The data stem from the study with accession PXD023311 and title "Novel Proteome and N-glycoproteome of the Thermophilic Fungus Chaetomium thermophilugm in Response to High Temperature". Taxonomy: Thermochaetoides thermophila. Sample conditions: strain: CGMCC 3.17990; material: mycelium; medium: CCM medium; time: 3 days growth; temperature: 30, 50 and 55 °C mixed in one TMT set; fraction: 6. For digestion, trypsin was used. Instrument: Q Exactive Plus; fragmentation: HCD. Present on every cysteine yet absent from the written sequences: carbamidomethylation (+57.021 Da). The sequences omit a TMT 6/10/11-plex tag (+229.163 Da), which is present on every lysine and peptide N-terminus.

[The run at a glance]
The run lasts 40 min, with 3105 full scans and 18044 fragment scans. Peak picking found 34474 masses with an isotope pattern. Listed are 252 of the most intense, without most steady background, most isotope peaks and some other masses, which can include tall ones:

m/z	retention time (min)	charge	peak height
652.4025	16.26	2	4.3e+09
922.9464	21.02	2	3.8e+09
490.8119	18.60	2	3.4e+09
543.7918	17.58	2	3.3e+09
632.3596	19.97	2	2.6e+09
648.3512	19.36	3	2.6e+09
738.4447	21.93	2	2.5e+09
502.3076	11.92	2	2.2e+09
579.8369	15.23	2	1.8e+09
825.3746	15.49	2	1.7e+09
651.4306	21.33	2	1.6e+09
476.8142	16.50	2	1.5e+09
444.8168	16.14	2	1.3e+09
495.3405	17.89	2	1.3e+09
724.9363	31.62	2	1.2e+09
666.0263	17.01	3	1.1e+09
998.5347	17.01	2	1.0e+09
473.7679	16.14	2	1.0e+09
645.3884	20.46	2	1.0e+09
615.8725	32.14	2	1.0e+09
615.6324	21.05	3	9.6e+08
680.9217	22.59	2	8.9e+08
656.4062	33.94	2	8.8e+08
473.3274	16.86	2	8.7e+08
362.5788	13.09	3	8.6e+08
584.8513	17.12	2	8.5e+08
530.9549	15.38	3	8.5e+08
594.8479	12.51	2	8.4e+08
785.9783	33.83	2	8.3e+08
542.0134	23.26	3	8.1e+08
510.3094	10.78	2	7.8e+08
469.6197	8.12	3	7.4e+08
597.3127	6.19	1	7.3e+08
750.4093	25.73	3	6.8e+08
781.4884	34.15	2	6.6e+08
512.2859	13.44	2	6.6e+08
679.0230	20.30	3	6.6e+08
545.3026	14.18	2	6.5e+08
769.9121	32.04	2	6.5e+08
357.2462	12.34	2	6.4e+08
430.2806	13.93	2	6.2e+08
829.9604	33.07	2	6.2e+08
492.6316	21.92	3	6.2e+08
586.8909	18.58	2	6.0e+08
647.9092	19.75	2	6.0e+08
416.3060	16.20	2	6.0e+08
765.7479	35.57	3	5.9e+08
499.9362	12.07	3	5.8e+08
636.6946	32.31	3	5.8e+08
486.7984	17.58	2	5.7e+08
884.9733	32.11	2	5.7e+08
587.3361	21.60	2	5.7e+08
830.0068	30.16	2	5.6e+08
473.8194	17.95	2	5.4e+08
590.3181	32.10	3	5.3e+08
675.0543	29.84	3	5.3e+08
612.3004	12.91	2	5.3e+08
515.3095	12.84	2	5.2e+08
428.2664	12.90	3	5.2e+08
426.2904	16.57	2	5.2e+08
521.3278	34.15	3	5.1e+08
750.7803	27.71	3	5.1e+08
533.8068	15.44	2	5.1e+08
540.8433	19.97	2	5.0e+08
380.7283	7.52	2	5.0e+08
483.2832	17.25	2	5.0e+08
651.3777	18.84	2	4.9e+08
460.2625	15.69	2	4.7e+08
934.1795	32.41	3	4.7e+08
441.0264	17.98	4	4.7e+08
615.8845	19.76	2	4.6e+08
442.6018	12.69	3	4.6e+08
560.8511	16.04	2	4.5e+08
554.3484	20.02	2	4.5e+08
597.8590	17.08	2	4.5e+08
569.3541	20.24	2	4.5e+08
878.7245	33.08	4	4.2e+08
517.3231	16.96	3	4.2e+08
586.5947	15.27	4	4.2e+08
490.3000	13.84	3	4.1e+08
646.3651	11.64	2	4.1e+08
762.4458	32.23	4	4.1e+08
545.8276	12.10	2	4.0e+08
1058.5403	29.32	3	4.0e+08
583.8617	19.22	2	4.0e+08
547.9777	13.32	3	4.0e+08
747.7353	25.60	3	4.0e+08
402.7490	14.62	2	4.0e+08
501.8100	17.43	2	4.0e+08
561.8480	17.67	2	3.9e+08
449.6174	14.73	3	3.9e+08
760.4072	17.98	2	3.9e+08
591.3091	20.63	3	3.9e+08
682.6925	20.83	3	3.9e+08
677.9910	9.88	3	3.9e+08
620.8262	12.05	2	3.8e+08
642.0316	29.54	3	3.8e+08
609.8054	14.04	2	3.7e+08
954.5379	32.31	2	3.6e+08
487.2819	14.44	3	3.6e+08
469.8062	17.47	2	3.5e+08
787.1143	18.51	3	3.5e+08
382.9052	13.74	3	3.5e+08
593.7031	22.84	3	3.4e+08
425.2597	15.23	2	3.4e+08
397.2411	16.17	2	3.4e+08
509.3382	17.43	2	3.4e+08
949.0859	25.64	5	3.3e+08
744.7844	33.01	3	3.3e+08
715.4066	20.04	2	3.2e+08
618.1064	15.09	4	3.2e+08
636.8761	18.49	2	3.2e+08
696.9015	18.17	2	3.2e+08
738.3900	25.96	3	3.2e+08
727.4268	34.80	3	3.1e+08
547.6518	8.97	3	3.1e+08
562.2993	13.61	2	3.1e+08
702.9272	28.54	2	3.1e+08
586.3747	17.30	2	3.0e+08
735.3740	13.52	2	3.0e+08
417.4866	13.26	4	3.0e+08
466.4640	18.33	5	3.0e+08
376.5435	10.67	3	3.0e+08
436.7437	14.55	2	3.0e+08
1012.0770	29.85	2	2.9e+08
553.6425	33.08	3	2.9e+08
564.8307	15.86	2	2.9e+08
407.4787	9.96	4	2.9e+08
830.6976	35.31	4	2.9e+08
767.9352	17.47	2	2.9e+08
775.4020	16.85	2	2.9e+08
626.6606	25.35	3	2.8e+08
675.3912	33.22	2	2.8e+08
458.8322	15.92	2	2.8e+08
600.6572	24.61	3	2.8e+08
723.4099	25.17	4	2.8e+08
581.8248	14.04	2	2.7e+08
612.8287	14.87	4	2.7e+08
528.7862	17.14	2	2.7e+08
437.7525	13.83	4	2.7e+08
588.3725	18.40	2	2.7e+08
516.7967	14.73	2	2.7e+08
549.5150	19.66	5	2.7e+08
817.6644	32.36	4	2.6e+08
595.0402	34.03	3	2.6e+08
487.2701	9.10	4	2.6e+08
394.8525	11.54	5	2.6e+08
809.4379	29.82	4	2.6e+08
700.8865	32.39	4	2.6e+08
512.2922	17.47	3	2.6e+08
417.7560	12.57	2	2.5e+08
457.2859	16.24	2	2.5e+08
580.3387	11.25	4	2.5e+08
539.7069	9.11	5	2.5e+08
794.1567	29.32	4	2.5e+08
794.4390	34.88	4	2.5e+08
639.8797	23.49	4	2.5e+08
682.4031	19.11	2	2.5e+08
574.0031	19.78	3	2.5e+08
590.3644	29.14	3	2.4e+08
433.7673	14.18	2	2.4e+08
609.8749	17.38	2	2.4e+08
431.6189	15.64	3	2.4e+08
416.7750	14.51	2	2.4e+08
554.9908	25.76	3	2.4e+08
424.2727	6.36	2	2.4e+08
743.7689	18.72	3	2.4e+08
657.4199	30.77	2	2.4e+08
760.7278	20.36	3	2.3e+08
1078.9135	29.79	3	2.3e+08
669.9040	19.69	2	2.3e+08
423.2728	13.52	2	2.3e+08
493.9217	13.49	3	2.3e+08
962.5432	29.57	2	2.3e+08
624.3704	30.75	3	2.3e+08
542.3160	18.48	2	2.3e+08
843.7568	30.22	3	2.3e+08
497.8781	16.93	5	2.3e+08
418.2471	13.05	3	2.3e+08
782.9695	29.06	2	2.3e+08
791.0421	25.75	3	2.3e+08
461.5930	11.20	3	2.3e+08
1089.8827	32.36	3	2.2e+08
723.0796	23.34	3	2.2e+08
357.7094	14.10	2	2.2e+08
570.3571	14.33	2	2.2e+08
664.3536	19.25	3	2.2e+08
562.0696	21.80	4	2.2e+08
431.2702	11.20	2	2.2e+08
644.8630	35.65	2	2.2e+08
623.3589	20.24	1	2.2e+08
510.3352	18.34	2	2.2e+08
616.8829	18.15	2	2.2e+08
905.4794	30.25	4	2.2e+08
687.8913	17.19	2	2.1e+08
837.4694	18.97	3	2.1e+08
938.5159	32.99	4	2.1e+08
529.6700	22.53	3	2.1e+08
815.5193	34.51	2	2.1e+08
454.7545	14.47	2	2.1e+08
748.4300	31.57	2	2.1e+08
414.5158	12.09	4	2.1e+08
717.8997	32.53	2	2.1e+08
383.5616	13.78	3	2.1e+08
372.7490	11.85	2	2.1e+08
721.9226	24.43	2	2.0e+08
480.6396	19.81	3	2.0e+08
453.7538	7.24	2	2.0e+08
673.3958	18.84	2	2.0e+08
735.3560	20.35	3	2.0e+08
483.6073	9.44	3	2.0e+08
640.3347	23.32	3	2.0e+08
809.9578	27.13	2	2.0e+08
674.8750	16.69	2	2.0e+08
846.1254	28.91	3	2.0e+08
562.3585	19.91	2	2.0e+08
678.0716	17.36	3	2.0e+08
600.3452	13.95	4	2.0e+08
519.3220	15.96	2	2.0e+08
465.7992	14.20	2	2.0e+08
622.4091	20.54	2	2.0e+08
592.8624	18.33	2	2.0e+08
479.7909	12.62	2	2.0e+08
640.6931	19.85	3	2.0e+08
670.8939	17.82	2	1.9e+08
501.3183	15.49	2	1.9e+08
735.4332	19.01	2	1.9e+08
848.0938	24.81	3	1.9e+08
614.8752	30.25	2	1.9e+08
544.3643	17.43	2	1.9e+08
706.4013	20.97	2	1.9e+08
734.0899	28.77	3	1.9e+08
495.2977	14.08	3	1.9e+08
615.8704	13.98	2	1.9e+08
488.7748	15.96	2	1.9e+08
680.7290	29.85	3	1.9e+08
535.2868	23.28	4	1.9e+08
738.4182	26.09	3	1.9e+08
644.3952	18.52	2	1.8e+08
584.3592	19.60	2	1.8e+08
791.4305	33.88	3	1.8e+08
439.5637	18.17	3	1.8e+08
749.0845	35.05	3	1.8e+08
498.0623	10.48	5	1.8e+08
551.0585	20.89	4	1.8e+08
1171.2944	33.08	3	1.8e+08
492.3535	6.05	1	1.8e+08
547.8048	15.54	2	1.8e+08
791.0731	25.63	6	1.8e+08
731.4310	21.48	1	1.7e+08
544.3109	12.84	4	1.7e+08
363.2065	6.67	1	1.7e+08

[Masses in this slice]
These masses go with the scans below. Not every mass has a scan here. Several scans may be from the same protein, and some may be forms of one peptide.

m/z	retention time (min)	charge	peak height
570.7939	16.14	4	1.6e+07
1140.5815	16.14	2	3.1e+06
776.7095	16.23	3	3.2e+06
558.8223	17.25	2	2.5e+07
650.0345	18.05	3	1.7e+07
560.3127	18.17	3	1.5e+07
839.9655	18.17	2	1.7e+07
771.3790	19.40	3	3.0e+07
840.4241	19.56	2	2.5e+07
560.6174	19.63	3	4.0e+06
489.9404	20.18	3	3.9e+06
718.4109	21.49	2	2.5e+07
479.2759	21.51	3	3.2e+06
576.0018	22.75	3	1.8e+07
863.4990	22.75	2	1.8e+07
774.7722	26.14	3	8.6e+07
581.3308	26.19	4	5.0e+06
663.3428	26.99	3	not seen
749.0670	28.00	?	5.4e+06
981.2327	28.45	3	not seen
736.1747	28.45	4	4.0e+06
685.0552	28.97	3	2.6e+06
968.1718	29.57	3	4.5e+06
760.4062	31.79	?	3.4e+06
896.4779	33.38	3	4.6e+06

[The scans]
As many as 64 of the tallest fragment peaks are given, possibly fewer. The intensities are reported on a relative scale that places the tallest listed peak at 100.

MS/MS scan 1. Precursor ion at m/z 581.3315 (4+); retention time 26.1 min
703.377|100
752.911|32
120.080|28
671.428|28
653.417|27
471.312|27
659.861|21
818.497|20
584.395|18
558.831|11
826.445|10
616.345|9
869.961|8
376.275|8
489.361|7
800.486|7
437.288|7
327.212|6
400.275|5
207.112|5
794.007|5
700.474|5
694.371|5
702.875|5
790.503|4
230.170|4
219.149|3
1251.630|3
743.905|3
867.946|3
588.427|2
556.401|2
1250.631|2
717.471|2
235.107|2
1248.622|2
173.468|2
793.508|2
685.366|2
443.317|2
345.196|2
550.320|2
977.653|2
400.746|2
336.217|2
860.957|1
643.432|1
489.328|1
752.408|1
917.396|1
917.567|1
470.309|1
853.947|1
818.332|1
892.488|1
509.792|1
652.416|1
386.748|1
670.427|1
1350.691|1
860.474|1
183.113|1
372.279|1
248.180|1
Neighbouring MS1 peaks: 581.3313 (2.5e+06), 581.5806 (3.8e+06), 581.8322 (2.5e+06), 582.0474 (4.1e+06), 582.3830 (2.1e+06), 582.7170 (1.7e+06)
Peak annotations:
  376.275 y1 +K
  489.361 y2 +L
  588.427 y3 +V
  717.471 y4 +E
  437.288 y5++ +R
  558.831 y7++ +QD
  616.345 y8++ +D
  659.861 y9++ +S
  703.377 y10++ +S
  752.911 y11++ +V
  826.445 y12++ +F
  869.961 y13++ +S
  400.275 b2 +GL
  471.312 b3 +A
  584.395 b4 +I
  671.428 b5 +S
  818.497 b6 +F
  917.567 b7 +V
  867.946 b14++
  550.320 y7-NH3++
  694.371 y10-H2O++
  743.905 y11-H2O++
  860.957 y13-H2O++
  653.417 b5-H2O
  800.486 b6-H2O
  372.279 a2
  443.317 a3
  556.401 a4
  643.432 a5
  790.503 a6
  207.112 int SF-CO
  235.107 int SF
  120.080 imm(F)
  230.170 cleaved tag
First choice: GLAISFVSSDQDREVLK (99%)
From: ATP-dependent RNA helicase SUB2 (CTHT_0012740, G0S189, Chaetomium thermophilum)

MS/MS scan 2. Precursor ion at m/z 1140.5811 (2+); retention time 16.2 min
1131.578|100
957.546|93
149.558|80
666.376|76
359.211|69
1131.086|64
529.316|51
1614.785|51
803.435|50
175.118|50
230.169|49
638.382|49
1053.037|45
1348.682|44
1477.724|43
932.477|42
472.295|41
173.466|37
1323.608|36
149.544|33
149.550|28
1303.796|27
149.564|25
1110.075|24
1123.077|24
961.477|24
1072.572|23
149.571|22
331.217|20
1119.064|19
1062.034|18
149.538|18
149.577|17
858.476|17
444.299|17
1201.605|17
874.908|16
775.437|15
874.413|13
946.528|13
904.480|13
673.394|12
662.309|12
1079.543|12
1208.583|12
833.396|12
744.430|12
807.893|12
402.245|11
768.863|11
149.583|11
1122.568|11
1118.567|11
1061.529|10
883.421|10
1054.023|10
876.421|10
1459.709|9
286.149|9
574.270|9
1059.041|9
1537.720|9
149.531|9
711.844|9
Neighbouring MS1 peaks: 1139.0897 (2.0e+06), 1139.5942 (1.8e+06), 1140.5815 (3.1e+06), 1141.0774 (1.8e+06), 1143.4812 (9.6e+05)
Peak annotations:
  175.118 y1 +R
  402.245 y3 +VQ
  673.394 y6 +GTI
  744.430 y7 +A
  858.476 y8 +N
  957.546 y9 +V
  1072.572 y10 +D
  1201.605 y11 +E
  1348.682 y12 +F
  1477.724 y13 +E
  1614.785 y14 +H
  807.893 y14++
  876.421 y15++ +H
  961.477 y17++ +IG
  359.211 b1 +E
  472.295 b2 +I
  529.316 b3 +G
  666.376 b4 +H
  803.435 b5 +H
  932.477 b6 +E
  1079.543 b7 +F
  1208.583 b8 +E
  1323.608 b9 +D
  662.309 b9++
  711.844 b10++ +V
  768.863 b11++ +N
  883.421 b14++ +AGT
  286.149 y2-NH3
  1459.709 y13-H2O
  1061.529 b7-H2O
  874.413 b14-H2O++
  874.908 b14-NH3++
  331.217 a1
  444.299 a2
  638.382 a4
  775.437 a5
  904.480 a6
  1131.578 parent-H2O++
  230.169 cleaved tag
First choice: EIGHHEFEDVNAGTIVQR (99%)
From: ethanolamine-phosphate cytidylyltransferase (CTHT_0063050, G0SEA4, Chaetomium thermophilum)

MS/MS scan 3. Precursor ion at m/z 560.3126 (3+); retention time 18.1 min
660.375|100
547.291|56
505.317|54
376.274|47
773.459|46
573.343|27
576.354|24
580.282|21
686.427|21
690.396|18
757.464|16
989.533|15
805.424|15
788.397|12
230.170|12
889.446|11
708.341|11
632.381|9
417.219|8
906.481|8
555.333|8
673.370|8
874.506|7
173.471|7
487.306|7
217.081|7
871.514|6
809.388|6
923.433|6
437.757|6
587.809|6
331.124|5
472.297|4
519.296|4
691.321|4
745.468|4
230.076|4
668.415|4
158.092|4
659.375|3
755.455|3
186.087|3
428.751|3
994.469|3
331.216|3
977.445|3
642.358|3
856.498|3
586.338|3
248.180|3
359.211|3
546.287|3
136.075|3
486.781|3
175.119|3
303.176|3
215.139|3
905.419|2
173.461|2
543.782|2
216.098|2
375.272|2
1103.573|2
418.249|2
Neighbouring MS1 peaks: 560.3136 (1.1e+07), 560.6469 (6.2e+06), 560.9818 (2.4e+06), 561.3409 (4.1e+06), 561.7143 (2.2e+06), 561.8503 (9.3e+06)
Peak annotations:
  376.274 y1 +K
  505.317 y2 +E
  576.354 y3 +A
  690.396 y4 +N
  805.424 y5 +D
  331.216 b1 +T
  418.249 b2 +S
  547.291 b3 +E
  660.375 b4 +L
  773.459 b5 +L
  874.506 b6 +T
  989.533 b7 +D
  1103.573 b8 +N
  487.306 y2-H2O
  673.370 y4-NH3
  788.397 y5-NH3
  889.446 y6-NH3
  642.358 b4-H2O
  755.455 b5-H2O
  856.498 b6-H2O
  519.296 a3
  632.381 a4
  745.468 a5
  158.092 int NA-CO
  186.087 int NA
  215.139 int LT
  217.081 int SE
  230.076 int DN
  331.124 int TDN
  230.170 cleaved tag
First choice: TSELLTDNAEK (99%)
From: Putative mRNA transport regulator (Mtr10) protein (CTHT_0038270, G0S8J1, Chaetomium thermophilum)

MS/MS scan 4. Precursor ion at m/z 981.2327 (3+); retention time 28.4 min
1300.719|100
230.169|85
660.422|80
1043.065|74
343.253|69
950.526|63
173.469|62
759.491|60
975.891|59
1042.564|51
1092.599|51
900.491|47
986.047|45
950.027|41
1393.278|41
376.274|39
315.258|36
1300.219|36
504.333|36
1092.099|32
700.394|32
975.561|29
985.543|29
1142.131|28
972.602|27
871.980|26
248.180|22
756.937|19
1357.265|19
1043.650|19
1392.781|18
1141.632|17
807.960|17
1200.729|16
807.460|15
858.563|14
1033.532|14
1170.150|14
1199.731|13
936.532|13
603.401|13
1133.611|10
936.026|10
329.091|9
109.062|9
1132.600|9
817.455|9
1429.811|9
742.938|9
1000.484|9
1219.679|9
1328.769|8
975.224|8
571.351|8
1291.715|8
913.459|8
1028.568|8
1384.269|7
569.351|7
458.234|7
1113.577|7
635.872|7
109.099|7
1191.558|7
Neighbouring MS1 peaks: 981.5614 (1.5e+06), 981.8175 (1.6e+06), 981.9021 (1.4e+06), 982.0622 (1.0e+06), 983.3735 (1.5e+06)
Peak annotations:
  376.274 y1 +K
  504.333 y2 +Q
  603.401 y3 +V
  660.422 y4 +G
  759.491 y5 +V
  858.563 y6 +V
  972.602 y7 +N
  1199.731 y10 +GVA
  1328.769 y11 +E
  1429.811 y12 +T
  1300.219 y20++
  343.253 b1 +L
  569.351 b3 +PE
  571.351 b6++ +QSK
  635.872 b7++ +E
  700.394 b8++ +E
  756.937 b9++ +I
  807.460 b10++ +T
  871.980 b11++ +E
  900.491 b12++ +G
  950.027 b13++ +V
  985.543 b14++ +A
  1042.564 b15++ +N
  1092.099 b16++ +V
  1141.632 b17++ +V
  1170.150 b18++ +G
  1219.679 b19++ +V
  1291.715 y20-NH3++
  315.258 a1
  975.224 parent-H2O+++
  975.561 parent-NH3+++
  230.169 cleaved tag
  807.960 b10++ isotope
  950.526 b13++ isotope
  975.891 parent-NH3+++ isotope
  986.047 b14++ isotope
  1043.065 b15++ isotope
  1092.599 b16++ isotope
  1142.131 b17++ isotope
  1200.729 y10 isotope
  1300.719 y20++ isotope
First choice: LPEQSKEEITEGVANVVGVQK (99%)
From: Putative mRNA transport regulator (Mtr10) protein (CTHT_0038270, G0S8J1, Chaetomium thermophilum)

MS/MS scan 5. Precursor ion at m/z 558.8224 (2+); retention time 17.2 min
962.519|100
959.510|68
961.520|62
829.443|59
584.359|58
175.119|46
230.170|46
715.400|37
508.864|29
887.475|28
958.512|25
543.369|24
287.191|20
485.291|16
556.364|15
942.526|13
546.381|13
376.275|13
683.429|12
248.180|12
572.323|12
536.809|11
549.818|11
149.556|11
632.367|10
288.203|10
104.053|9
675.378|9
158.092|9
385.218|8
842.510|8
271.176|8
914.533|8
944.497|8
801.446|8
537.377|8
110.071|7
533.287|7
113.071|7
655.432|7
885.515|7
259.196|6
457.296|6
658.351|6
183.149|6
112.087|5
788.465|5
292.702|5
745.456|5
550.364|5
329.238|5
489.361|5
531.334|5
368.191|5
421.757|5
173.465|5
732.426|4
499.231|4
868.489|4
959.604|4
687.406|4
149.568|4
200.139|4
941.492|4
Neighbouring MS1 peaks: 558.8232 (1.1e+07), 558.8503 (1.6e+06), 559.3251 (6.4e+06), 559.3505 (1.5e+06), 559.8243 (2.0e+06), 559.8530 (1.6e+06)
Peak annotations:
  175.119 y1 +R
  288.203 y2 +L
  533.287 y4 +MN
  287.191 b1 +G
  485.291 b3 +PT
  584.359 b4 +V
  715.400 b5 +M
  829.443 b6 +N
  942.526 b7 +L
  158.092 y1-NH3
  271.176 y2-NH3
  385.218 y3-NH3
  259.196 a1
  457.296 a3
  556.364 a4
  687.406 a5
  801.446 a6
  914.533 a7
  549.818 parent-H2O++
  104.053 imm(M)
  112.087 imm(R-NH3)
  230.170 cleaved tag
First choice: GPTVMNLR (99%)
From: ethanolamine-phosphate cytidylyltransferase (CTHT_0063050, G0SEA4, Chaetomium thermophilum)

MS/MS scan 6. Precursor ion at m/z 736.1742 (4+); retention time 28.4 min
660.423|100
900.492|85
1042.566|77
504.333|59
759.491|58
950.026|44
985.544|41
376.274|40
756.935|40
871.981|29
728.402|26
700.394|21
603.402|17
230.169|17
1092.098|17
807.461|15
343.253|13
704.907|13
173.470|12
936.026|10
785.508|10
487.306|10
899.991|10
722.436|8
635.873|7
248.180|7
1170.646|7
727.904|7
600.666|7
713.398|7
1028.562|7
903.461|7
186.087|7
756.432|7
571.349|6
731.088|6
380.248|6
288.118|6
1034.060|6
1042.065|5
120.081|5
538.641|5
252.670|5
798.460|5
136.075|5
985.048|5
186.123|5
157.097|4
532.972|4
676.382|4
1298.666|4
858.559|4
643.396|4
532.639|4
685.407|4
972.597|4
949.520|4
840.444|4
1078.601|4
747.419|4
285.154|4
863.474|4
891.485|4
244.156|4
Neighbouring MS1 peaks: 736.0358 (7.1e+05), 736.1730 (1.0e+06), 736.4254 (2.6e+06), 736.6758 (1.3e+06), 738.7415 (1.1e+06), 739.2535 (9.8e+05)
The same neutral mass as scan 4, at another charge and at about the same time. The peaks in common include that scan's b16++, y1, y2, y3, y4, y5, y6 and y7.
Peak annotations:
  376.274 y1 +K
  504.333 y2 +Q
  252.670 y2++
  603.402 y3 +V
  660.423 y4 +G
  759.491 y5 +V
  380.248 y5++
  858.559 y6 +V
  972.597 y7 +N
  343.253 b1 +L
  571.349 b6++
  635.873 b7++ +E
  700.394 b8++ +E
  756.935 b9++ +I
  807.461 b10++ +T
  871.981 b11++ +E
  900.492 b12++ +G
  950.026 b13++ +V
  985.544 b14++ +A
  1042.566 b15++ +N
  1092.098 b16++ +V
  487.306 y2-NH3
  244.156 y2-NH3++
  643.396 y4-NH3
  798.460 b10-H2O++
  863.474 b11-NH3++
  891.485 b12-H2O++
  1034.060 b15-NH3++
  157.097 int GV
  186.087 int AN
  285.154 int VAN
  288.118 int TEG
  230.169 cleaved tag
First choice: LPEQSKEEITEGVANVVGVQK (99%)
From: Putative mRNA transport regulator (Mtr10) protein (CTHT_0038270, G0S8J1, Chaetomium thermophilum)

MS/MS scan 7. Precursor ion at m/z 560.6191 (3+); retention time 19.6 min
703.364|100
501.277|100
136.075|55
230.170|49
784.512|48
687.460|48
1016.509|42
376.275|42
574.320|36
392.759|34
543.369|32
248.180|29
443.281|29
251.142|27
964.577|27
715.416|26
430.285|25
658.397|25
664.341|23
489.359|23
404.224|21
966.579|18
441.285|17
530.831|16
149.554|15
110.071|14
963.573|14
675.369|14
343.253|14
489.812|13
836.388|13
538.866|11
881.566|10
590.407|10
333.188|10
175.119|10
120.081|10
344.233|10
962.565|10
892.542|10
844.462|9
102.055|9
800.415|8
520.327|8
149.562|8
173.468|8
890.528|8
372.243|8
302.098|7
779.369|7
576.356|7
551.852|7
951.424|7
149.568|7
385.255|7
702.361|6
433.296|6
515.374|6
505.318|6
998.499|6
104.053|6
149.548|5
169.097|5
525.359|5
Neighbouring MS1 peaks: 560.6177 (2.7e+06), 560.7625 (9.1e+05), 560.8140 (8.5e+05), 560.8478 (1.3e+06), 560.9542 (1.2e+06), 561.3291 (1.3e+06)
Peak annotations:
  175.119 y1 +R
  333.188 y3 +TG
  404.224 y4 +A
  501.277 y5 +P
  251.142 y5++
  664.341 y6 +Y
  779.369 y7 +D
  836.388 y8 +G
  343.253 b1 +L
  430.285 b2 +S
  543.369 b3 +I
  658.397 b4 +N[+0.9840]
  715.416 b5 +G
  844.462 b6 +E
  1016.509 b8 +GD
  525.359 b3-H2O
  998.499 b8-H2O
  515.374 a3
  302.098 int N[+0.9840]GE
  102.055 imm(E)
  136.075 imm(Y)
  230.170 cleaved tag
First choice: LSIN[+0.9840]GEGDYPATGR (99%)
From: DnaJ homolog 1, mitochondrial (CTHT_0030270, G0S3Q7, Chaetomium thermophilum)

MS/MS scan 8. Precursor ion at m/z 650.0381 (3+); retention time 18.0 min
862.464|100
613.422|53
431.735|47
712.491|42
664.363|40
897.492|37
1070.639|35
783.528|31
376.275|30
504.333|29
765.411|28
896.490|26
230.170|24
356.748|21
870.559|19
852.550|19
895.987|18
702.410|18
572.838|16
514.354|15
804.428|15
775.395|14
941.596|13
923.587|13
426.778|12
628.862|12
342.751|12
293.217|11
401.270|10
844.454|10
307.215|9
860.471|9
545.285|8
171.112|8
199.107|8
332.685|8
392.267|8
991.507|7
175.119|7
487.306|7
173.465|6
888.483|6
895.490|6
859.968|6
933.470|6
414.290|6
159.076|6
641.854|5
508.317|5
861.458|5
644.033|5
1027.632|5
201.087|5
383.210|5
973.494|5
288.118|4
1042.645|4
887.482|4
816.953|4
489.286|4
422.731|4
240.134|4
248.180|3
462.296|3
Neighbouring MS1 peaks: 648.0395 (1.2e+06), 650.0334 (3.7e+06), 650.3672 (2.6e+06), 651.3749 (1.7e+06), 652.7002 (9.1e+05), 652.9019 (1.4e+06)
Peak annotations:
  175.119 y1 +R
  545.285 y4 +PIC
  508.317 y6++ +IK
  572.838 y7++ +E
  489.286 b3 +SAT
  804.428 b6 +LSD
  933.470 b7 +E
  702.410 b9++ +IK
  644.033 parent-H2O+++
  230.170 cleaved tag
First choice: SATLSDEIKPICR (35%) / something else (65%)
From: ATP-dependent RNA helicase SUB2 (CTHT_0012740, G0S189, Chaetomium thermophilum), if the peptide is right

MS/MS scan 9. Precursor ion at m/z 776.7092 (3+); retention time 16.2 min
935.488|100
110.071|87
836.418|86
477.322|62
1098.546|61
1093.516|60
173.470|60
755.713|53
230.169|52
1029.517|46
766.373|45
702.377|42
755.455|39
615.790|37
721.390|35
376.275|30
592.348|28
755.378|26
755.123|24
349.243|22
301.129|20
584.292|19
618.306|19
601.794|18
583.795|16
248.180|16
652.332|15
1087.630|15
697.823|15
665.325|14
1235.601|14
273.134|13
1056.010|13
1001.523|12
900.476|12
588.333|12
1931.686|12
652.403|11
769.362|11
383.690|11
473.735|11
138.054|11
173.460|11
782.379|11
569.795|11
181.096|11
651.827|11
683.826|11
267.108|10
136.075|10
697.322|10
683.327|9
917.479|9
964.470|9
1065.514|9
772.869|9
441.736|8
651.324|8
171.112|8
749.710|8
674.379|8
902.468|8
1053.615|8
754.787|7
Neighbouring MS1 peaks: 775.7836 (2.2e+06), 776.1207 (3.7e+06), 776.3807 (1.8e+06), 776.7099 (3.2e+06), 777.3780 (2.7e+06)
Peak annotations:
  376.275 y1 +K
  477.322 y2 +T
  592.348 y3 +D
  721.390 y4 +E
  836.418 y5 +D
  935.488 y6 +V
  1098.546 y7 +Y
  1235.601 y8 +H
  618.306 y8++
  652.332 b3 +FM[+15.9949]Q
  766.373 b4 +N
  964.470 b6 +PT
  1093.516 b7 +E
  615.790 b8++ +H
  697.322 b9++ +Y
  917.479 y6-H2O
  772.869 y11-H2O++
  588.333 b3-CH4SO
  702.377 b4-CH4SO
  900.476 b6-CH4SO
  1029.517 b7-CH4SO
  349.243 a1
  1065.514 a7
  755.378 parent-CH4SO+++
  267.108 int EH
  273.134 int HY-CO
  301.129 int HY
  110.071 imm(H)
  136.075 imm(Y)
  230.169 cleaved tag
  697.823 b9++ isotope
  755.713 parent-CH4SO+++ isotope
First choice: FM[+15.9949]QNPTEHYVDEDTK (99%)
From: ATP-dependent RNA helicase SUB2 (CTHT_0012740, G0S189, Chaetomium thermophilum)

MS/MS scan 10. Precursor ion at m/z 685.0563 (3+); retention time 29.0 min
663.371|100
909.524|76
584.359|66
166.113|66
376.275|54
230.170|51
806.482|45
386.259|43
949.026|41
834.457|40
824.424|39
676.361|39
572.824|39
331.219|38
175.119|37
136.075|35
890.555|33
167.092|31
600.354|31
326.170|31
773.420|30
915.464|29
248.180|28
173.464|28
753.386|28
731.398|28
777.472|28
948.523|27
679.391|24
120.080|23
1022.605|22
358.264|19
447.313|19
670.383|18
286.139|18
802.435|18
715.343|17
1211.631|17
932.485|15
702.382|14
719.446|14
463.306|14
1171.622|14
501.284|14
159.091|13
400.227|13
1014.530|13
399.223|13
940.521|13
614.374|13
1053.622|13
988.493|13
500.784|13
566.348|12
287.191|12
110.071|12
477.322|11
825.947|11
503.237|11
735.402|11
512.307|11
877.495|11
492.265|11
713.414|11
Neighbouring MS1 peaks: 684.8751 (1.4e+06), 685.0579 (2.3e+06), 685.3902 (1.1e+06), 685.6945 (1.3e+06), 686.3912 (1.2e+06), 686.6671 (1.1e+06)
Peak annotations:
  175.119 y1 +R
  331.219 y2 +R
  166.113 y2++
  932.485 y8
  572.824 y10++ +LV
  735.402 y13++ +PLD
  834.457 y15++ +PT
  287.191 b1 +G
  386.259 b2 +V
  584.359 b4 +PT
  909.524 b7 +PLD
  1022.605 b8 +L
  715.343 y6-NH3
  915.464 y8-NH3
  1014.530 y9-NH3
  825.947 y15-NH3++
  566.348 b4-H2O
  358.264 a2
  326.170 int PLD
  230.170 cleaved tag
First choice: GVPTPLDLVSITQGDRR (99%)
From: DAGKc domain-containing protein (CTHT_0031500, G0S4M1, Chaetomium thermophilum)

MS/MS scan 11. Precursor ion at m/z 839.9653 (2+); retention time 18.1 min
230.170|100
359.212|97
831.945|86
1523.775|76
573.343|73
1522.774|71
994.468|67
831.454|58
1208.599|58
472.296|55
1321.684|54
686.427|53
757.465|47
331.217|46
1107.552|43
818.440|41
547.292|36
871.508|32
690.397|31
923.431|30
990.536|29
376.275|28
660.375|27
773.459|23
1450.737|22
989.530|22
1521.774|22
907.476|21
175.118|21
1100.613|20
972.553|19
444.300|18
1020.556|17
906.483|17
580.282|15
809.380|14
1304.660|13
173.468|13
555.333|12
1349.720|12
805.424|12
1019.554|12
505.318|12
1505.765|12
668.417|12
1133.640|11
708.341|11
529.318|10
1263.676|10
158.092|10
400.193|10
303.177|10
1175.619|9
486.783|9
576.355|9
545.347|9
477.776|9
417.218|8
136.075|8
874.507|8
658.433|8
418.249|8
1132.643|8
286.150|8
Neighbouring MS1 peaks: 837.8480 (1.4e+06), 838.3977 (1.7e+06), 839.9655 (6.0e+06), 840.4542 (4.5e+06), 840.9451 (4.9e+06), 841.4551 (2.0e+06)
Same neutral mass as scan 3, at another charge and at about the same time. Shared peaks include that scan's b5, b6, b7, y1, y2, y3, y4 and y5.
Peak annotations:
  376.275 y1 +K
  505.318 y2 +E
  576.355 y3 +A
  690.397 y4 +N
  805.424 y5 +D
  1019.554 y7 +LT
  1132.643 y8 +L
  331.217 b1 +T
  418.249 b2 +S
  547.292 b3 +E
  660.375 b4 +L
  773.459 b5 +L
  874.507 b6 +T
  989.530 b7 +D
  831.454 parent-NH3++
  230.170 cleaved tag
First choice: TSELLTDNAEK (99%)
From: Putative mRNA transport regulator (Mtr10) protein (CTHT_0038270, G0S8J1, Chaetomium thermophilum)

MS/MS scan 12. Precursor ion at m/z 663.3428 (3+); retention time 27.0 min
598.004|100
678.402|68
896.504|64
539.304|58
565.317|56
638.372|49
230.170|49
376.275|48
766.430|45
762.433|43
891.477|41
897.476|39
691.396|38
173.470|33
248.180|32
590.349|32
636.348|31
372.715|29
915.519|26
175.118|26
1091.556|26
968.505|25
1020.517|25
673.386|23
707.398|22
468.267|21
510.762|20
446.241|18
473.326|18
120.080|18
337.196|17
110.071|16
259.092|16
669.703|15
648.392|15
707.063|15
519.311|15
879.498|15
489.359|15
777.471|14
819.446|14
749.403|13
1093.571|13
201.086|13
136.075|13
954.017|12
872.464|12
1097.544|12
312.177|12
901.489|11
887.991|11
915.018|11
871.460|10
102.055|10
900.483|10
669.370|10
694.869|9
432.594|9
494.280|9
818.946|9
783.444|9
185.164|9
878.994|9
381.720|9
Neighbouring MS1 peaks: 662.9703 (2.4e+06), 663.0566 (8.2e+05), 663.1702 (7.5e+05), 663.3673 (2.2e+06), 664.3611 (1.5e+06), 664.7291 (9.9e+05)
Peak annotations:
  175.118 y1 +R
  312.177 y2 +H
  468.267 y4 +GV
  539.304 y5 +A
  638.372 y6 +V
  766.430 y7 +Q
  897.476 y8 +M
  968.505 y9 +A
  1097.544 y10 +E
  519.311 b3 +FAA
  590.349 b4 +A
  691.396 b5 +T
  762.433 b6 +A
  891.477 b7 +E
  1020.517 b8 +E
  1091.556 b9 +A
  749.403 y7-NH3
  673.386 b5-H2O
  102.055 imm(E)
  110.071 imm(H)
  120.080 imm(F)
  230.170 cleaved tag
First choice: FAAATAEEAMQVAGVHR (99%)
From: Uncharacterized protein (CTHT_0050650, G0SD33, Chaetomium thermophilum)

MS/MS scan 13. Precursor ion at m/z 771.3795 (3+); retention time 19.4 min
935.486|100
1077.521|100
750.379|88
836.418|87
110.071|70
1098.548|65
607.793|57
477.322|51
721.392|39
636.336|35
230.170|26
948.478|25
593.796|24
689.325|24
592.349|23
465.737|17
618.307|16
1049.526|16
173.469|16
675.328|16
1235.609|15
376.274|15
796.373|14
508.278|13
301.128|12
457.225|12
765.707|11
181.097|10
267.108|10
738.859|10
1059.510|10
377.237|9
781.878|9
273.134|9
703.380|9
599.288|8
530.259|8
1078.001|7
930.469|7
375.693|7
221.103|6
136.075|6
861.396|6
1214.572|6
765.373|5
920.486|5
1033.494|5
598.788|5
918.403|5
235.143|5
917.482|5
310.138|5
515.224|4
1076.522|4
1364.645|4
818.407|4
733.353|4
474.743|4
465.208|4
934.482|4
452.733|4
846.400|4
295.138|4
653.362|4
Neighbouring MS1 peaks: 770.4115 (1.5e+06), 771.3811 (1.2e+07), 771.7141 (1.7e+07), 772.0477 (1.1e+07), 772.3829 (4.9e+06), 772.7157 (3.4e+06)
Relative to scan 9, the neutral mass is about 15.99 Da lighter. The peaks in common include scan 9's y2, y3, y4, y5, y6, y7, y8 and y8++. Shifted by that mass, divided by the ion's charge: that scan's b3 to 636.336, b4 to 750.379, b6 to 948.478, b7 to 1077.521, b8++ to 607.793.
Peak annotations:
  376.274 y1 +K
  477.322 y2 +T
  592.349 y3 +D
  721.392 y4 +E
  836.418 y5 +D
  935.486 y6 +V
  1098.548 y7 +Y
  1235.609 y8 +H
  618.307 y8++
  1364.645 y9 +E
  733.353 y10++ +T
  781.878 y11++ +P
  377.237 b1 +F
  508.278 b2 +M
  636.336 b3 +Q
  750.379 b4 +N
  948.478 b6 +PT
  1077.521 b7 +E
  1214.572 b8 +H
  607.793 b8++
  689.325 b9++ +Y
  738.859 b10++ +V
  796.373 b11++ +D
  918.403 b13++ +ED
  703.380 y4-H2O
  818.407 y5-H2O
  917.482 y6-H2O
  930.469 b6-H2O
  1059.510 b7-H2O
  598.788 b8-H2O++
  920.486 a6
  1049.526 a7
  765.373 parent-H2O+++
  765.707 parent-NH3+++
  267.108 int EH
  273.134 int HY-CO
  301.128 int HY
  465.208 int PTEH
  515.224 int HYVD
  110.071 imm(H)
  136.075 imm(Y)
  230.170 cleaved tag
  599.288 b8-H2O++ isotope
First choice: FMQNPTEHYVDEDTK (99%)
From: ATP-dependent RNA helicase SUB2 (CTHT_0012740, G0S189, Chaetomium thermophilum)

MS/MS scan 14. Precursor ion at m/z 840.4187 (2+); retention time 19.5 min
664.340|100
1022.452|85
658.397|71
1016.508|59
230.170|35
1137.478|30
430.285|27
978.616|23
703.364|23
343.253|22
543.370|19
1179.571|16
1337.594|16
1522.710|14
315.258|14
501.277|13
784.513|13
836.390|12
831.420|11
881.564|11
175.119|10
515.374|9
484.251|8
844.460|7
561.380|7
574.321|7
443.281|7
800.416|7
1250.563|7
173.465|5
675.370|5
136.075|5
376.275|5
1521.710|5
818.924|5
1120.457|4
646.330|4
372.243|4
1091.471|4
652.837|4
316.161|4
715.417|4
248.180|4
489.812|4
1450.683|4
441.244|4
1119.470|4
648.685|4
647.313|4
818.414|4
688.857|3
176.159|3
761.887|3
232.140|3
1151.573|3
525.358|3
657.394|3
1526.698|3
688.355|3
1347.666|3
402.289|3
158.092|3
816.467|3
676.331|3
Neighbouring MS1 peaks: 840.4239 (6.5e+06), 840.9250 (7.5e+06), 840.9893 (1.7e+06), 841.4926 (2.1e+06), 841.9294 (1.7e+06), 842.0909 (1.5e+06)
Same neutral mass as scan 7, in a different charge state and at about the same time. The peaks in common include that scan's b4, b5, b6, b8, y1, y5, y6 and y8.
Peak annotations:
  175.119 y1 +R
  232.140 y2 +G
  501.277 y5 +PAT
  664.340 y6 +Y
  836.390 y8 +GD
  1022.452 y10 +GE
  1137.478 y11 +N[+0.9840]
  1250.563 y12 +I
  1337.594 y13 +S
  343.253 b1 +L
  430.285 b2 +S
  543.370 b3 +I
  658.397 b4 +N[+0.9840]
  715.417 b5 +G
  844.460 b6 +E
  1016.508 b8 +GD
  1179.571 b9 +Y
  1347.666 b11 +PA
  158.092 y1-NH3
  316.161 y3-NH3
  484.251 y5-NH3
  646.330 y6-H2O
  647.313 y6-NH3
  1119.470 y11-H2O
  1120.457 y11-NH3
  525.358 b3-H2O
  315.258 a1
  402.289 a2
  515.374 a3
  816.467 a6
  1151.573 a9
  831.420 parent-H2O++
  136.075 imm(Y)
  230.170 cleaved tag
First choice: LSIN[+0.9840]GEGDYPATGR (90%)
From: DnaJ homolog 1, mitochondrial (CTHT_0030270, G0S3Q7, Chaetomium thermophilum)

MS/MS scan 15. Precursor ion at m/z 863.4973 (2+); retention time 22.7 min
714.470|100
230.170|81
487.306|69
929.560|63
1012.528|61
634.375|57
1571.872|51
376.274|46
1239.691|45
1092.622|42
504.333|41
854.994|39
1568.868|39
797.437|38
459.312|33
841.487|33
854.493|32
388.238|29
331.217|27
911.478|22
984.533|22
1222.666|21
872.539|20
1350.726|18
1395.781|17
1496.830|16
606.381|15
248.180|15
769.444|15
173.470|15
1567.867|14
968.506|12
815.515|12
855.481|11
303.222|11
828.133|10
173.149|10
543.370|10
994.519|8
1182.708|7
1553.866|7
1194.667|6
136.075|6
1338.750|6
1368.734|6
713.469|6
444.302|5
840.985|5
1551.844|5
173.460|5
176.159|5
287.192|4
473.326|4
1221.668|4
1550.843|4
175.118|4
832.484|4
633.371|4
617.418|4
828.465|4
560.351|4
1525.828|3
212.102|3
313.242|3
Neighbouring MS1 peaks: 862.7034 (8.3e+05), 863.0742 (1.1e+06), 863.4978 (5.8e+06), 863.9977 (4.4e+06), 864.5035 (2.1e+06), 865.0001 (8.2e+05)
Peak annotations:
  376.274 y1 +K
  504.333 y2 +Q
  617.418 y3 +I
  714.470 y4 +P
  815.515 y5 +T
  872.539 y6 +G
  929.560 y7 +G
  1092.622 y8 +Y
  1239.691 y9 +F
  1338.750 y10 +V
  1395.781 y11 +G
  331.217 b1 +T
  388.238 b2 +G
  487.306 b3 +V
  634.375 b4 +F
  797.437 b5 +Y
  911.478 b7 +GG
  1012.528 b8 +T
  1222.666 b10 +PI
  1350.726 b11 +Q
  994.519 b8-H2O
  303.222 a1
  459.312 a3
  606.381 a4
  769.444 a5
  984.533 a8
  1194.667 a10
  854.493 parent-H2O++
  136.075 imm(Y)
  230.170 cleaved tag
  854.994 parent-H2O++ isotope
First choice: TGVFYGGTPIQK (99%)
From: ATP-dependent RNA helicase SUB2 (CTHT_0012740, G0S189, Chaetomium thermophilum)

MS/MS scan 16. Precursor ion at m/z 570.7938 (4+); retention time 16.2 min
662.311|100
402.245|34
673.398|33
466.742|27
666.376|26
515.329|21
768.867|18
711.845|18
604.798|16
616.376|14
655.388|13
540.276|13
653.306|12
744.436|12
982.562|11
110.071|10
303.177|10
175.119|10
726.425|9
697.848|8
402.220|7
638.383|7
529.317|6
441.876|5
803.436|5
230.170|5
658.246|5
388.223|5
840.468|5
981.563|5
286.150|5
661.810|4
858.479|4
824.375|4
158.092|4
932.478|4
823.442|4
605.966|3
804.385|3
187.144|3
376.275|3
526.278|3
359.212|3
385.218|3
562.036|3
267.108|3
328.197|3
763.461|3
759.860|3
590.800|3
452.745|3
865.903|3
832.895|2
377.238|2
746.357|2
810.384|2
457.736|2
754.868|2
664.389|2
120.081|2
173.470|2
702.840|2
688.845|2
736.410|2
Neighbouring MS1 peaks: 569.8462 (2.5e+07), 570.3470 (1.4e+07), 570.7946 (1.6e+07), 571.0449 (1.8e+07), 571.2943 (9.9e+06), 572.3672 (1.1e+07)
Same neutral mass as scan 2, at another charge and at about the same time. Recurring here: scan 2's b9++, b10++, b11++, y1, y3, y6, y7 and y8.
Peak annotations:
  175.119 y1 +R
  303.177 y2 +Q
  402.245 y3 +V
  515.329 y4 +I
  616.376 y5 +T
  673.398 y6 +G
  744.436 y7 +A
  858.479 y8 +N
  359.212 b1 +E
  529.317 b3 +IG
  666.376 b4 +H
  803.436 b5 +H
  402.220 b5++
  932.478 b6 +E
  466.742 b6++
  540.276 b7++ +F
  604.798 b8++ +E
  662.311 b9++ +D
  441.876 b9+++
  711.845 b10++ +V
  768.867 b11++ +N
  804.385 b12++ +A
  832.895 b13++ +G
  158.092 y1-NH3
  286.150 y2-NH3
  385.218 y3-NH3
  655.388 y6-H2O
  328.197 y6-H2O++
  726.425 y7-H2O
  840.468 y8-H2O
  457.736 b6-H2O++
  653.306 b9-H2O++
  702.840 b10-H2O++
  759.860 b11-H2O++
  824.375 b13-NH3++
  638.383 a4
  267.108 int HE
  110.071 imm(H)
  120.081 imm(F)
  230.170 cleaved tag
First choice: EIGHHEFEDVNAGTIVQR (99%)
From: ethanolamine-phosphate cytidylyltransferase (CTHT_0063050, G0SEA4, Chaetomium thermophilum)

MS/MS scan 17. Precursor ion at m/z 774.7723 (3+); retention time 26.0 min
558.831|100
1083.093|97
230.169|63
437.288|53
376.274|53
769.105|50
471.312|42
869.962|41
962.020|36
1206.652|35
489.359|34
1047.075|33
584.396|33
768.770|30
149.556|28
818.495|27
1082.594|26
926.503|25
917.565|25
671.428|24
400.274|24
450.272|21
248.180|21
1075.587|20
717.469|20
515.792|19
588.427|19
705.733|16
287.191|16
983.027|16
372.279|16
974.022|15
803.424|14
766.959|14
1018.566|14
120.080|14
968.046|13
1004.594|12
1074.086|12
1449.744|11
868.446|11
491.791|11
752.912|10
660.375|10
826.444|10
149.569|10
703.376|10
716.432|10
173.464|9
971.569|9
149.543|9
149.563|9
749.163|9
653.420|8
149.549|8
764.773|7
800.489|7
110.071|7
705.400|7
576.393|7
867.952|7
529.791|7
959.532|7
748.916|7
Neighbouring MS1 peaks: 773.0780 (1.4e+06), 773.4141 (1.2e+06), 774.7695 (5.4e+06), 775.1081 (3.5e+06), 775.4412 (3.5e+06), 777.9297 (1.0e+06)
Same neutral mass as scan 1, at another charge and at about the same time. Recurring here: scan 1's y3, y4, y5++, y7++, y10++, y11++, y12++ and y13++.
Peak annotations:
  376.274 y1 +K
  489.359 y2 +L
  588.427 y3 +V
  717.469 y4 +E
  437.288 y5++ +R
  558.831 y7++ +QD
  703.376 y10++ +SSD
  752.912 y11++ +V
  826.444 y12++ +F
  869.962 y13++ +S
  926.503 y14++ +I
  962.020 y15++ +A
  1018.566 y16++ +L
  287.191 b1 +G
  400.274 b2 +L
  471.312 b3 +A
  584.396 b4 +I
  671.428 b5 +S
  818.495 b6 +F
  917.565 b7 +V
  1004.594 b8 +S
  1206.652 b10 +SD
  1449.744 b12 +QD
  803.424 b13++ +R
  867.952 b14++ +E
  974.022 b16++ +VL
  971.569 y6-NH3
  653.420 b5-H2O
  800.489 b6-H2O
  372.279 a2
  768.770 parent-H2O+++
  120.080 imm(F)
  230.169 cleaved tag
  769.105 parent-H2O+++ isotope
  868.446 b14++ isotope
First choice: GLAISFVSSDQDREVLK (99%)
From: ATP-dependent RNA helicase SUB2 (CTHT_0012740, G0S189, Chaetomium thermophilum)

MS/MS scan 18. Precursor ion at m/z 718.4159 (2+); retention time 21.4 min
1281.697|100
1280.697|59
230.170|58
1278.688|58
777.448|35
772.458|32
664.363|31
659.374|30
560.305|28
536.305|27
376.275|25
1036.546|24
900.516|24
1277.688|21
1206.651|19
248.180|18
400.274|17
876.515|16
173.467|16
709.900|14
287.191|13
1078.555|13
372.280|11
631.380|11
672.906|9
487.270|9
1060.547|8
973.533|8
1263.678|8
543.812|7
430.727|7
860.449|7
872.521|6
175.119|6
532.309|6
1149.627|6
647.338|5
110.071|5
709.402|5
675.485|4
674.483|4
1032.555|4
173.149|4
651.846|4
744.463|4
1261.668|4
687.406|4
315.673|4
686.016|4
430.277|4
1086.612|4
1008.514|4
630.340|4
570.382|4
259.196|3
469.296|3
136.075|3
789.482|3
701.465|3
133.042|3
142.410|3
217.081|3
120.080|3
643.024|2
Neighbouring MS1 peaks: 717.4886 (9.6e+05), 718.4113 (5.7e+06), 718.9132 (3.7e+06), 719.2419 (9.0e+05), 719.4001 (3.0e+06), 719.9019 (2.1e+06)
Peak annotations:
  376.275 y1 +K
  536.305 y2 +C
  664.363 y3 +Q
  777.448 y4 +L
  876.515 y5 +V
  1036.546 y6 +C
  1149.627 y7 +L
  287.191 b1 +G
  400.274 b2 +L
  560.305 b3 +C
  659.374 b4 +V
  772.458 b5 +L
  900.516 b6 +Q
  1060.547 b7 +C
  647.338 y3-NH3
  259.196 a1
  372.280 a2
  532.309 a3
  631.380 a4
  744.463 a5
  872.521 a6
  1032.555 a7
  709.402 parent-H2O++
  709.900 parent-NH3++
  133.042 imm(C(cam))
  230.170 cleaved tag
First choice: GLCVLQCK (90%)
From: ethanolamine-phosphate cytidylyltransferase (CTHT_0063050, G0SEA4, Chaetomium thermophilum)

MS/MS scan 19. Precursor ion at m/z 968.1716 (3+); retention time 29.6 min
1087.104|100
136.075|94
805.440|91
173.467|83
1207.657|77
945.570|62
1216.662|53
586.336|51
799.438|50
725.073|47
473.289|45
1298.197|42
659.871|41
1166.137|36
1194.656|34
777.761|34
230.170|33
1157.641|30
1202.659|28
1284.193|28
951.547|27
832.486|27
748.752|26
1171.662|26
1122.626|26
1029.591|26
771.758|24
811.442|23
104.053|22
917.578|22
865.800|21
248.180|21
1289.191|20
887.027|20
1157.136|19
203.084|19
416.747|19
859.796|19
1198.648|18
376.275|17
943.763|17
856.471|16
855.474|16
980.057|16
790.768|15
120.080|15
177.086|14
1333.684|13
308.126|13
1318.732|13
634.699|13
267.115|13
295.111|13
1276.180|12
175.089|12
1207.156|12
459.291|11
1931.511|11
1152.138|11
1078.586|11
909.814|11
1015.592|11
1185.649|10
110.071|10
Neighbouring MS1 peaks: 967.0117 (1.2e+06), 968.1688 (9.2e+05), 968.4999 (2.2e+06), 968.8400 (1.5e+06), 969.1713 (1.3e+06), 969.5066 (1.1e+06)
Peak annotations:
  177.086 y2 +AS
  308.126 y3 +M
  832.486 b5
  416.747 b5++
  945.570 b6 +L
  473.289 b6++
  1171.662 b8 +PE
  586.336 b8++
  1318.732 b9 +F
  659.871 b9++
  887.027 b11++ +PK
  951.547 b12++ +E
  980.057 b13++ +G
  1029.591 b14++ +V
  1087.104 b15++ +D
  1122.626 b16++ +A
  1166.137 b17++ +S
  1216.662 b18++ +T
  1298.197 b19++ +Y
  1078.586 b15-NH3++
  1157.136 b17-H2O++
  1207.657 b18-H2O++
  1289.191 b19-H2O++
  917.578 a6
  175.089 int MA-CO
  203.084 int MA
  267.115 int YM-CO
  295.111 int YM
  855.474 int PKEGVD
  104.053 imm(M)
  120.080 imm(F)
  136.075 imm(Y)
  230.170 cleaved tag
  856.471 int PKEGVD isotope
  1157.641 b17-H2O++ isotope
First choice: RFEVALPEFPKEGVDASTYMAS (99%)
From: ATP-dependent RNA helicase SUB2 (CTHT_0012740, G0S189, Chaetomium thermophilum)

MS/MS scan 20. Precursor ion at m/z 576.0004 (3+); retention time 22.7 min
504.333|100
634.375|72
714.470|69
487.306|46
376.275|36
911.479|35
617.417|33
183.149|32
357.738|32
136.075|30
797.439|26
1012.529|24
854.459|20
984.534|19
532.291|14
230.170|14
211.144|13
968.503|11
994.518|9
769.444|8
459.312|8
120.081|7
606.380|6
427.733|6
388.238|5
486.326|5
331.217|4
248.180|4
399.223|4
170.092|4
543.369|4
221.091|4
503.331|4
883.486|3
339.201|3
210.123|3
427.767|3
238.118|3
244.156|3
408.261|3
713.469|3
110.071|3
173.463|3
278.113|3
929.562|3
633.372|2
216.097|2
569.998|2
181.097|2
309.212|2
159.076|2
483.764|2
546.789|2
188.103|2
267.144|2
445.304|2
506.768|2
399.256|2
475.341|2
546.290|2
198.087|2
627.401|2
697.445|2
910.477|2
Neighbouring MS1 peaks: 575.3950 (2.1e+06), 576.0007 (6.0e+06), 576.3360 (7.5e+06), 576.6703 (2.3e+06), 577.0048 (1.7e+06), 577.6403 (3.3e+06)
Same neutral mass as scan 15, in a different charge state and at about the same time. The peaks in common include scan 15's b5, b7, b8, y1, y2, y3, y4 and y7.
Peak annotations:
  376.275 y1 +K
  504.333 y2 +Q
  617.417 y3 +I
  309.212 y3++
  714.470 y4 +P
  357.738 y4++
  408.261 y5++ +T
  929.562 y7 +GG
  331.217 b1 +T
  388.238 b2 +G
  487.306 b3 +V
  634.375 b4 +F
  797.439 b5 +Y
  854.459 b6 +G
  911.479 b7 +G
  1012.529 b8 +T
  486.326 y2-H2O
  244.156 y2-NH3++
  697.445 y4-NH3
  399.256 y5-H2O++
  427.767 y6-H2O++
  994.518 b8-H2O
  459.312 a3
  606.380 a4
  769.444 a5
  883.486 a7
  984.534 a8
  569.998 parent-H2O+++
  159.076 int GT
  183.149 int PI-CO
  198.087 int GGT-H2O
  211.144 int PI
  216.097 int GGT
  221.091 int YG
  278.113 int YGG
  339.201 int PIQ
  120.081 imm(F)
  136.075 imm(Y)
  230.170 cleaved tag
First choice: TGVFYGGTPIQK (99%)
From: ATP-dependent RNA helicase SUB2 (CTHT_0012740, G0S189, Chaetomium thermophilum)

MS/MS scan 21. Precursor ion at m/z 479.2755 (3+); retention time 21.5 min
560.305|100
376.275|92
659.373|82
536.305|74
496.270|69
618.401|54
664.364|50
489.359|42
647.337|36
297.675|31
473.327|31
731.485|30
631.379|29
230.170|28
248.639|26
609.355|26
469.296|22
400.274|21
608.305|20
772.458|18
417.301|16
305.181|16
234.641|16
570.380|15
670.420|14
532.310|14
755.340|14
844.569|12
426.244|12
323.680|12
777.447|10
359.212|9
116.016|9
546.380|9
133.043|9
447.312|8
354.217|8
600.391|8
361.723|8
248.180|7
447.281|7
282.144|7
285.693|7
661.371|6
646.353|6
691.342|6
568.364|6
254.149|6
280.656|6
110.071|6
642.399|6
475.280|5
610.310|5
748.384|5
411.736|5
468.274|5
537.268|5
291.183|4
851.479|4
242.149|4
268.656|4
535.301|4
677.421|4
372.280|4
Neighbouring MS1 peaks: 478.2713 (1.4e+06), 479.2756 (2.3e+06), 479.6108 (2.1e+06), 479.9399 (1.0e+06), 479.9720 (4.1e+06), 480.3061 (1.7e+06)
The same neutral mass as scan 18, in a different charge state and at about the same time. Recurring here: that scan's b2, b3, b4, b5, y1, y2, y3 and y4.
Peak annotations:
  376.275 y1 +K
  536.305 y2 +C
  268.656 y2++
  664.364 y3 +Q
  777.447 y4 +L
  400.274 b2 +GL
  560.305 b3 +C
  659.373 b4 +V
  772.458 b5 +L
  646.353 y3-H2O
  647.337 y3-NH3
  372.280 a2
  532.310 a3
  631.379 a4
  242.149 int LQ
  133.043 imm(C(cam))
  230.170 cleaved tag
First choice: GLCVLQCK (99%)
From: ethanolamine-phosphate cytidylyltransferase (CTHT_0063050, G0SEA4, Chaetomium thermophilum)

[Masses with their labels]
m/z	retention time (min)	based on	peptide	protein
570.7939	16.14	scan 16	EIGHHEFEDVNAGTIVQR	ethanolamine-phosphate cytidylyltransferase (G0SEA4)
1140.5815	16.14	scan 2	EIGHHEFEDVNAGTIVQR	ethanolamine-phosphate cytidylyltransferase (G0SEA4)
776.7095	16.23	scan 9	FM[+15.9949]QNPTEHYVDEDTK	ATP-dependent RNA helicase SUB2 (G0S189)
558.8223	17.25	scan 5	GPTVMNLR	ethanolamine-phosphate cytidylyltransferase (G0SEA4)
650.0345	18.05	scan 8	SATLSDEIKPICR (only a guess)	ATP-dependent RNA helicase SUB2 (G0S189), if the peptide is right
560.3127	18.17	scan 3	TSELLTDNAEK	Putative mRNA transport regulator (Mtr10) protein (G0S8J1)
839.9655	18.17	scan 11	TSELLTDNAEK	Putative mRNA transport regulator (Mtr10) protein (G0S8J1)
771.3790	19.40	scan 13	FMQNPTEHYVDEDTK	ATP-dependent RNA helicase SUB2 (G0S189)
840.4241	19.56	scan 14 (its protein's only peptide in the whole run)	LSIN[+0.9840]GEGDYPATGR	DnaJ homolog 1, mitochondrial (G0S3Q7) (rests on one peptide)
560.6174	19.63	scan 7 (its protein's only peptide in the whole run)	LSIN[+0.9840]GEGDYPATGR	DnaJ homolog 1, mitochondrial (G0S3Q7) (rests on one peptide)
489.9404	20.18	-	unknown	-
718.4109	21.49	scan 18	GLCVLQCK	ethanolamine-phosphate cytidylyltransferase (G0SEA4)
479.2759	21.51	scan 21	GLCVLQCK	ethanolamine-phosphate cytidylyltransferase (G0SEA4)
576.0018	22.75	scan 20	TGVFYGGTPIQK	ATP-dependent RNA helicase SUB2 (G0S189)
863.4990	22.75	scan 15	TGVFYGGTPIQK	ATP-dependent RNA helicase SUB2 (G0S189)
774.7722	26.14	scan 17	GLAISFVSSDQDREVLK	ATP-dependent RNA helicase SUB2 (G0S189)
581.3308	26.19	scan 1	GLAISFVSSDQDREVLK	ATP-dependent RNA helicase SUB2 (G0S189)
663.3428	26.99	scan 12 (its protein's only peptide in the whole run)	FAAATAEEAMQVAGVHR	Uncharacterized protein (G0SD33) (rests on one peptide)
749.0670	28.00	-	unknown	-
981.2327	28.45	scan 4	LPEQSKEEITEGVANVVGVQK	Putative mRNA transport regulator (Mtr10) protein (G0S8J1)
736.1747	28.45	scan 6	LPEQSKEEITEGVANVVGVQK	Putative mRNA transport regulator (Mtr10) protein (G0S8J1)
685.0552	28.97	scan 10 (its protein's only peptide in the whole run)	GVPTPLDLVSITQGDRR	DAGKc domain-containing protein (G0S4M1) (rests on one peptide)
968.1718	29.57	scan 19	RFEVALPEFPKEGVDASTYMAS	ATP-dependent RNA helicase SUB2 (G0S189)
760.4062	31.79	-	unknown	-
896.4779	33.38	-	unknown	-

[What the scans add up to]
- Scans 1, 9, 13, 15, 17, 19 and 20: 4 peptides of ATP-dependent RNA helicase SUB2 (CTHT_0012740, G0S189, Chaetomium thermophilum). These scans cover residues 150-161, 249-263, 392-408 and 413-434 of its 434 residues. Scan 8 may belong here too.
- Scans 2, 5, 16, 18 and 21: 3 peptides of ethanolamine-phosphate cytidylyltransferase (CTHT_0063050, G0SEA4, Chaetomium thermophilum). These scans cover residues 62-69, 311-318 and 373-390 of its 424 residues.
- Scans 3, 4, 6 and 11: 2 peptides of Putative mRNA transport regulator (Mtr10) protein (CTHT_0038270, G0S8J1, Chaetomium thermophilum). These scans cover residues 175-185 and 570-590 of its 954 residues.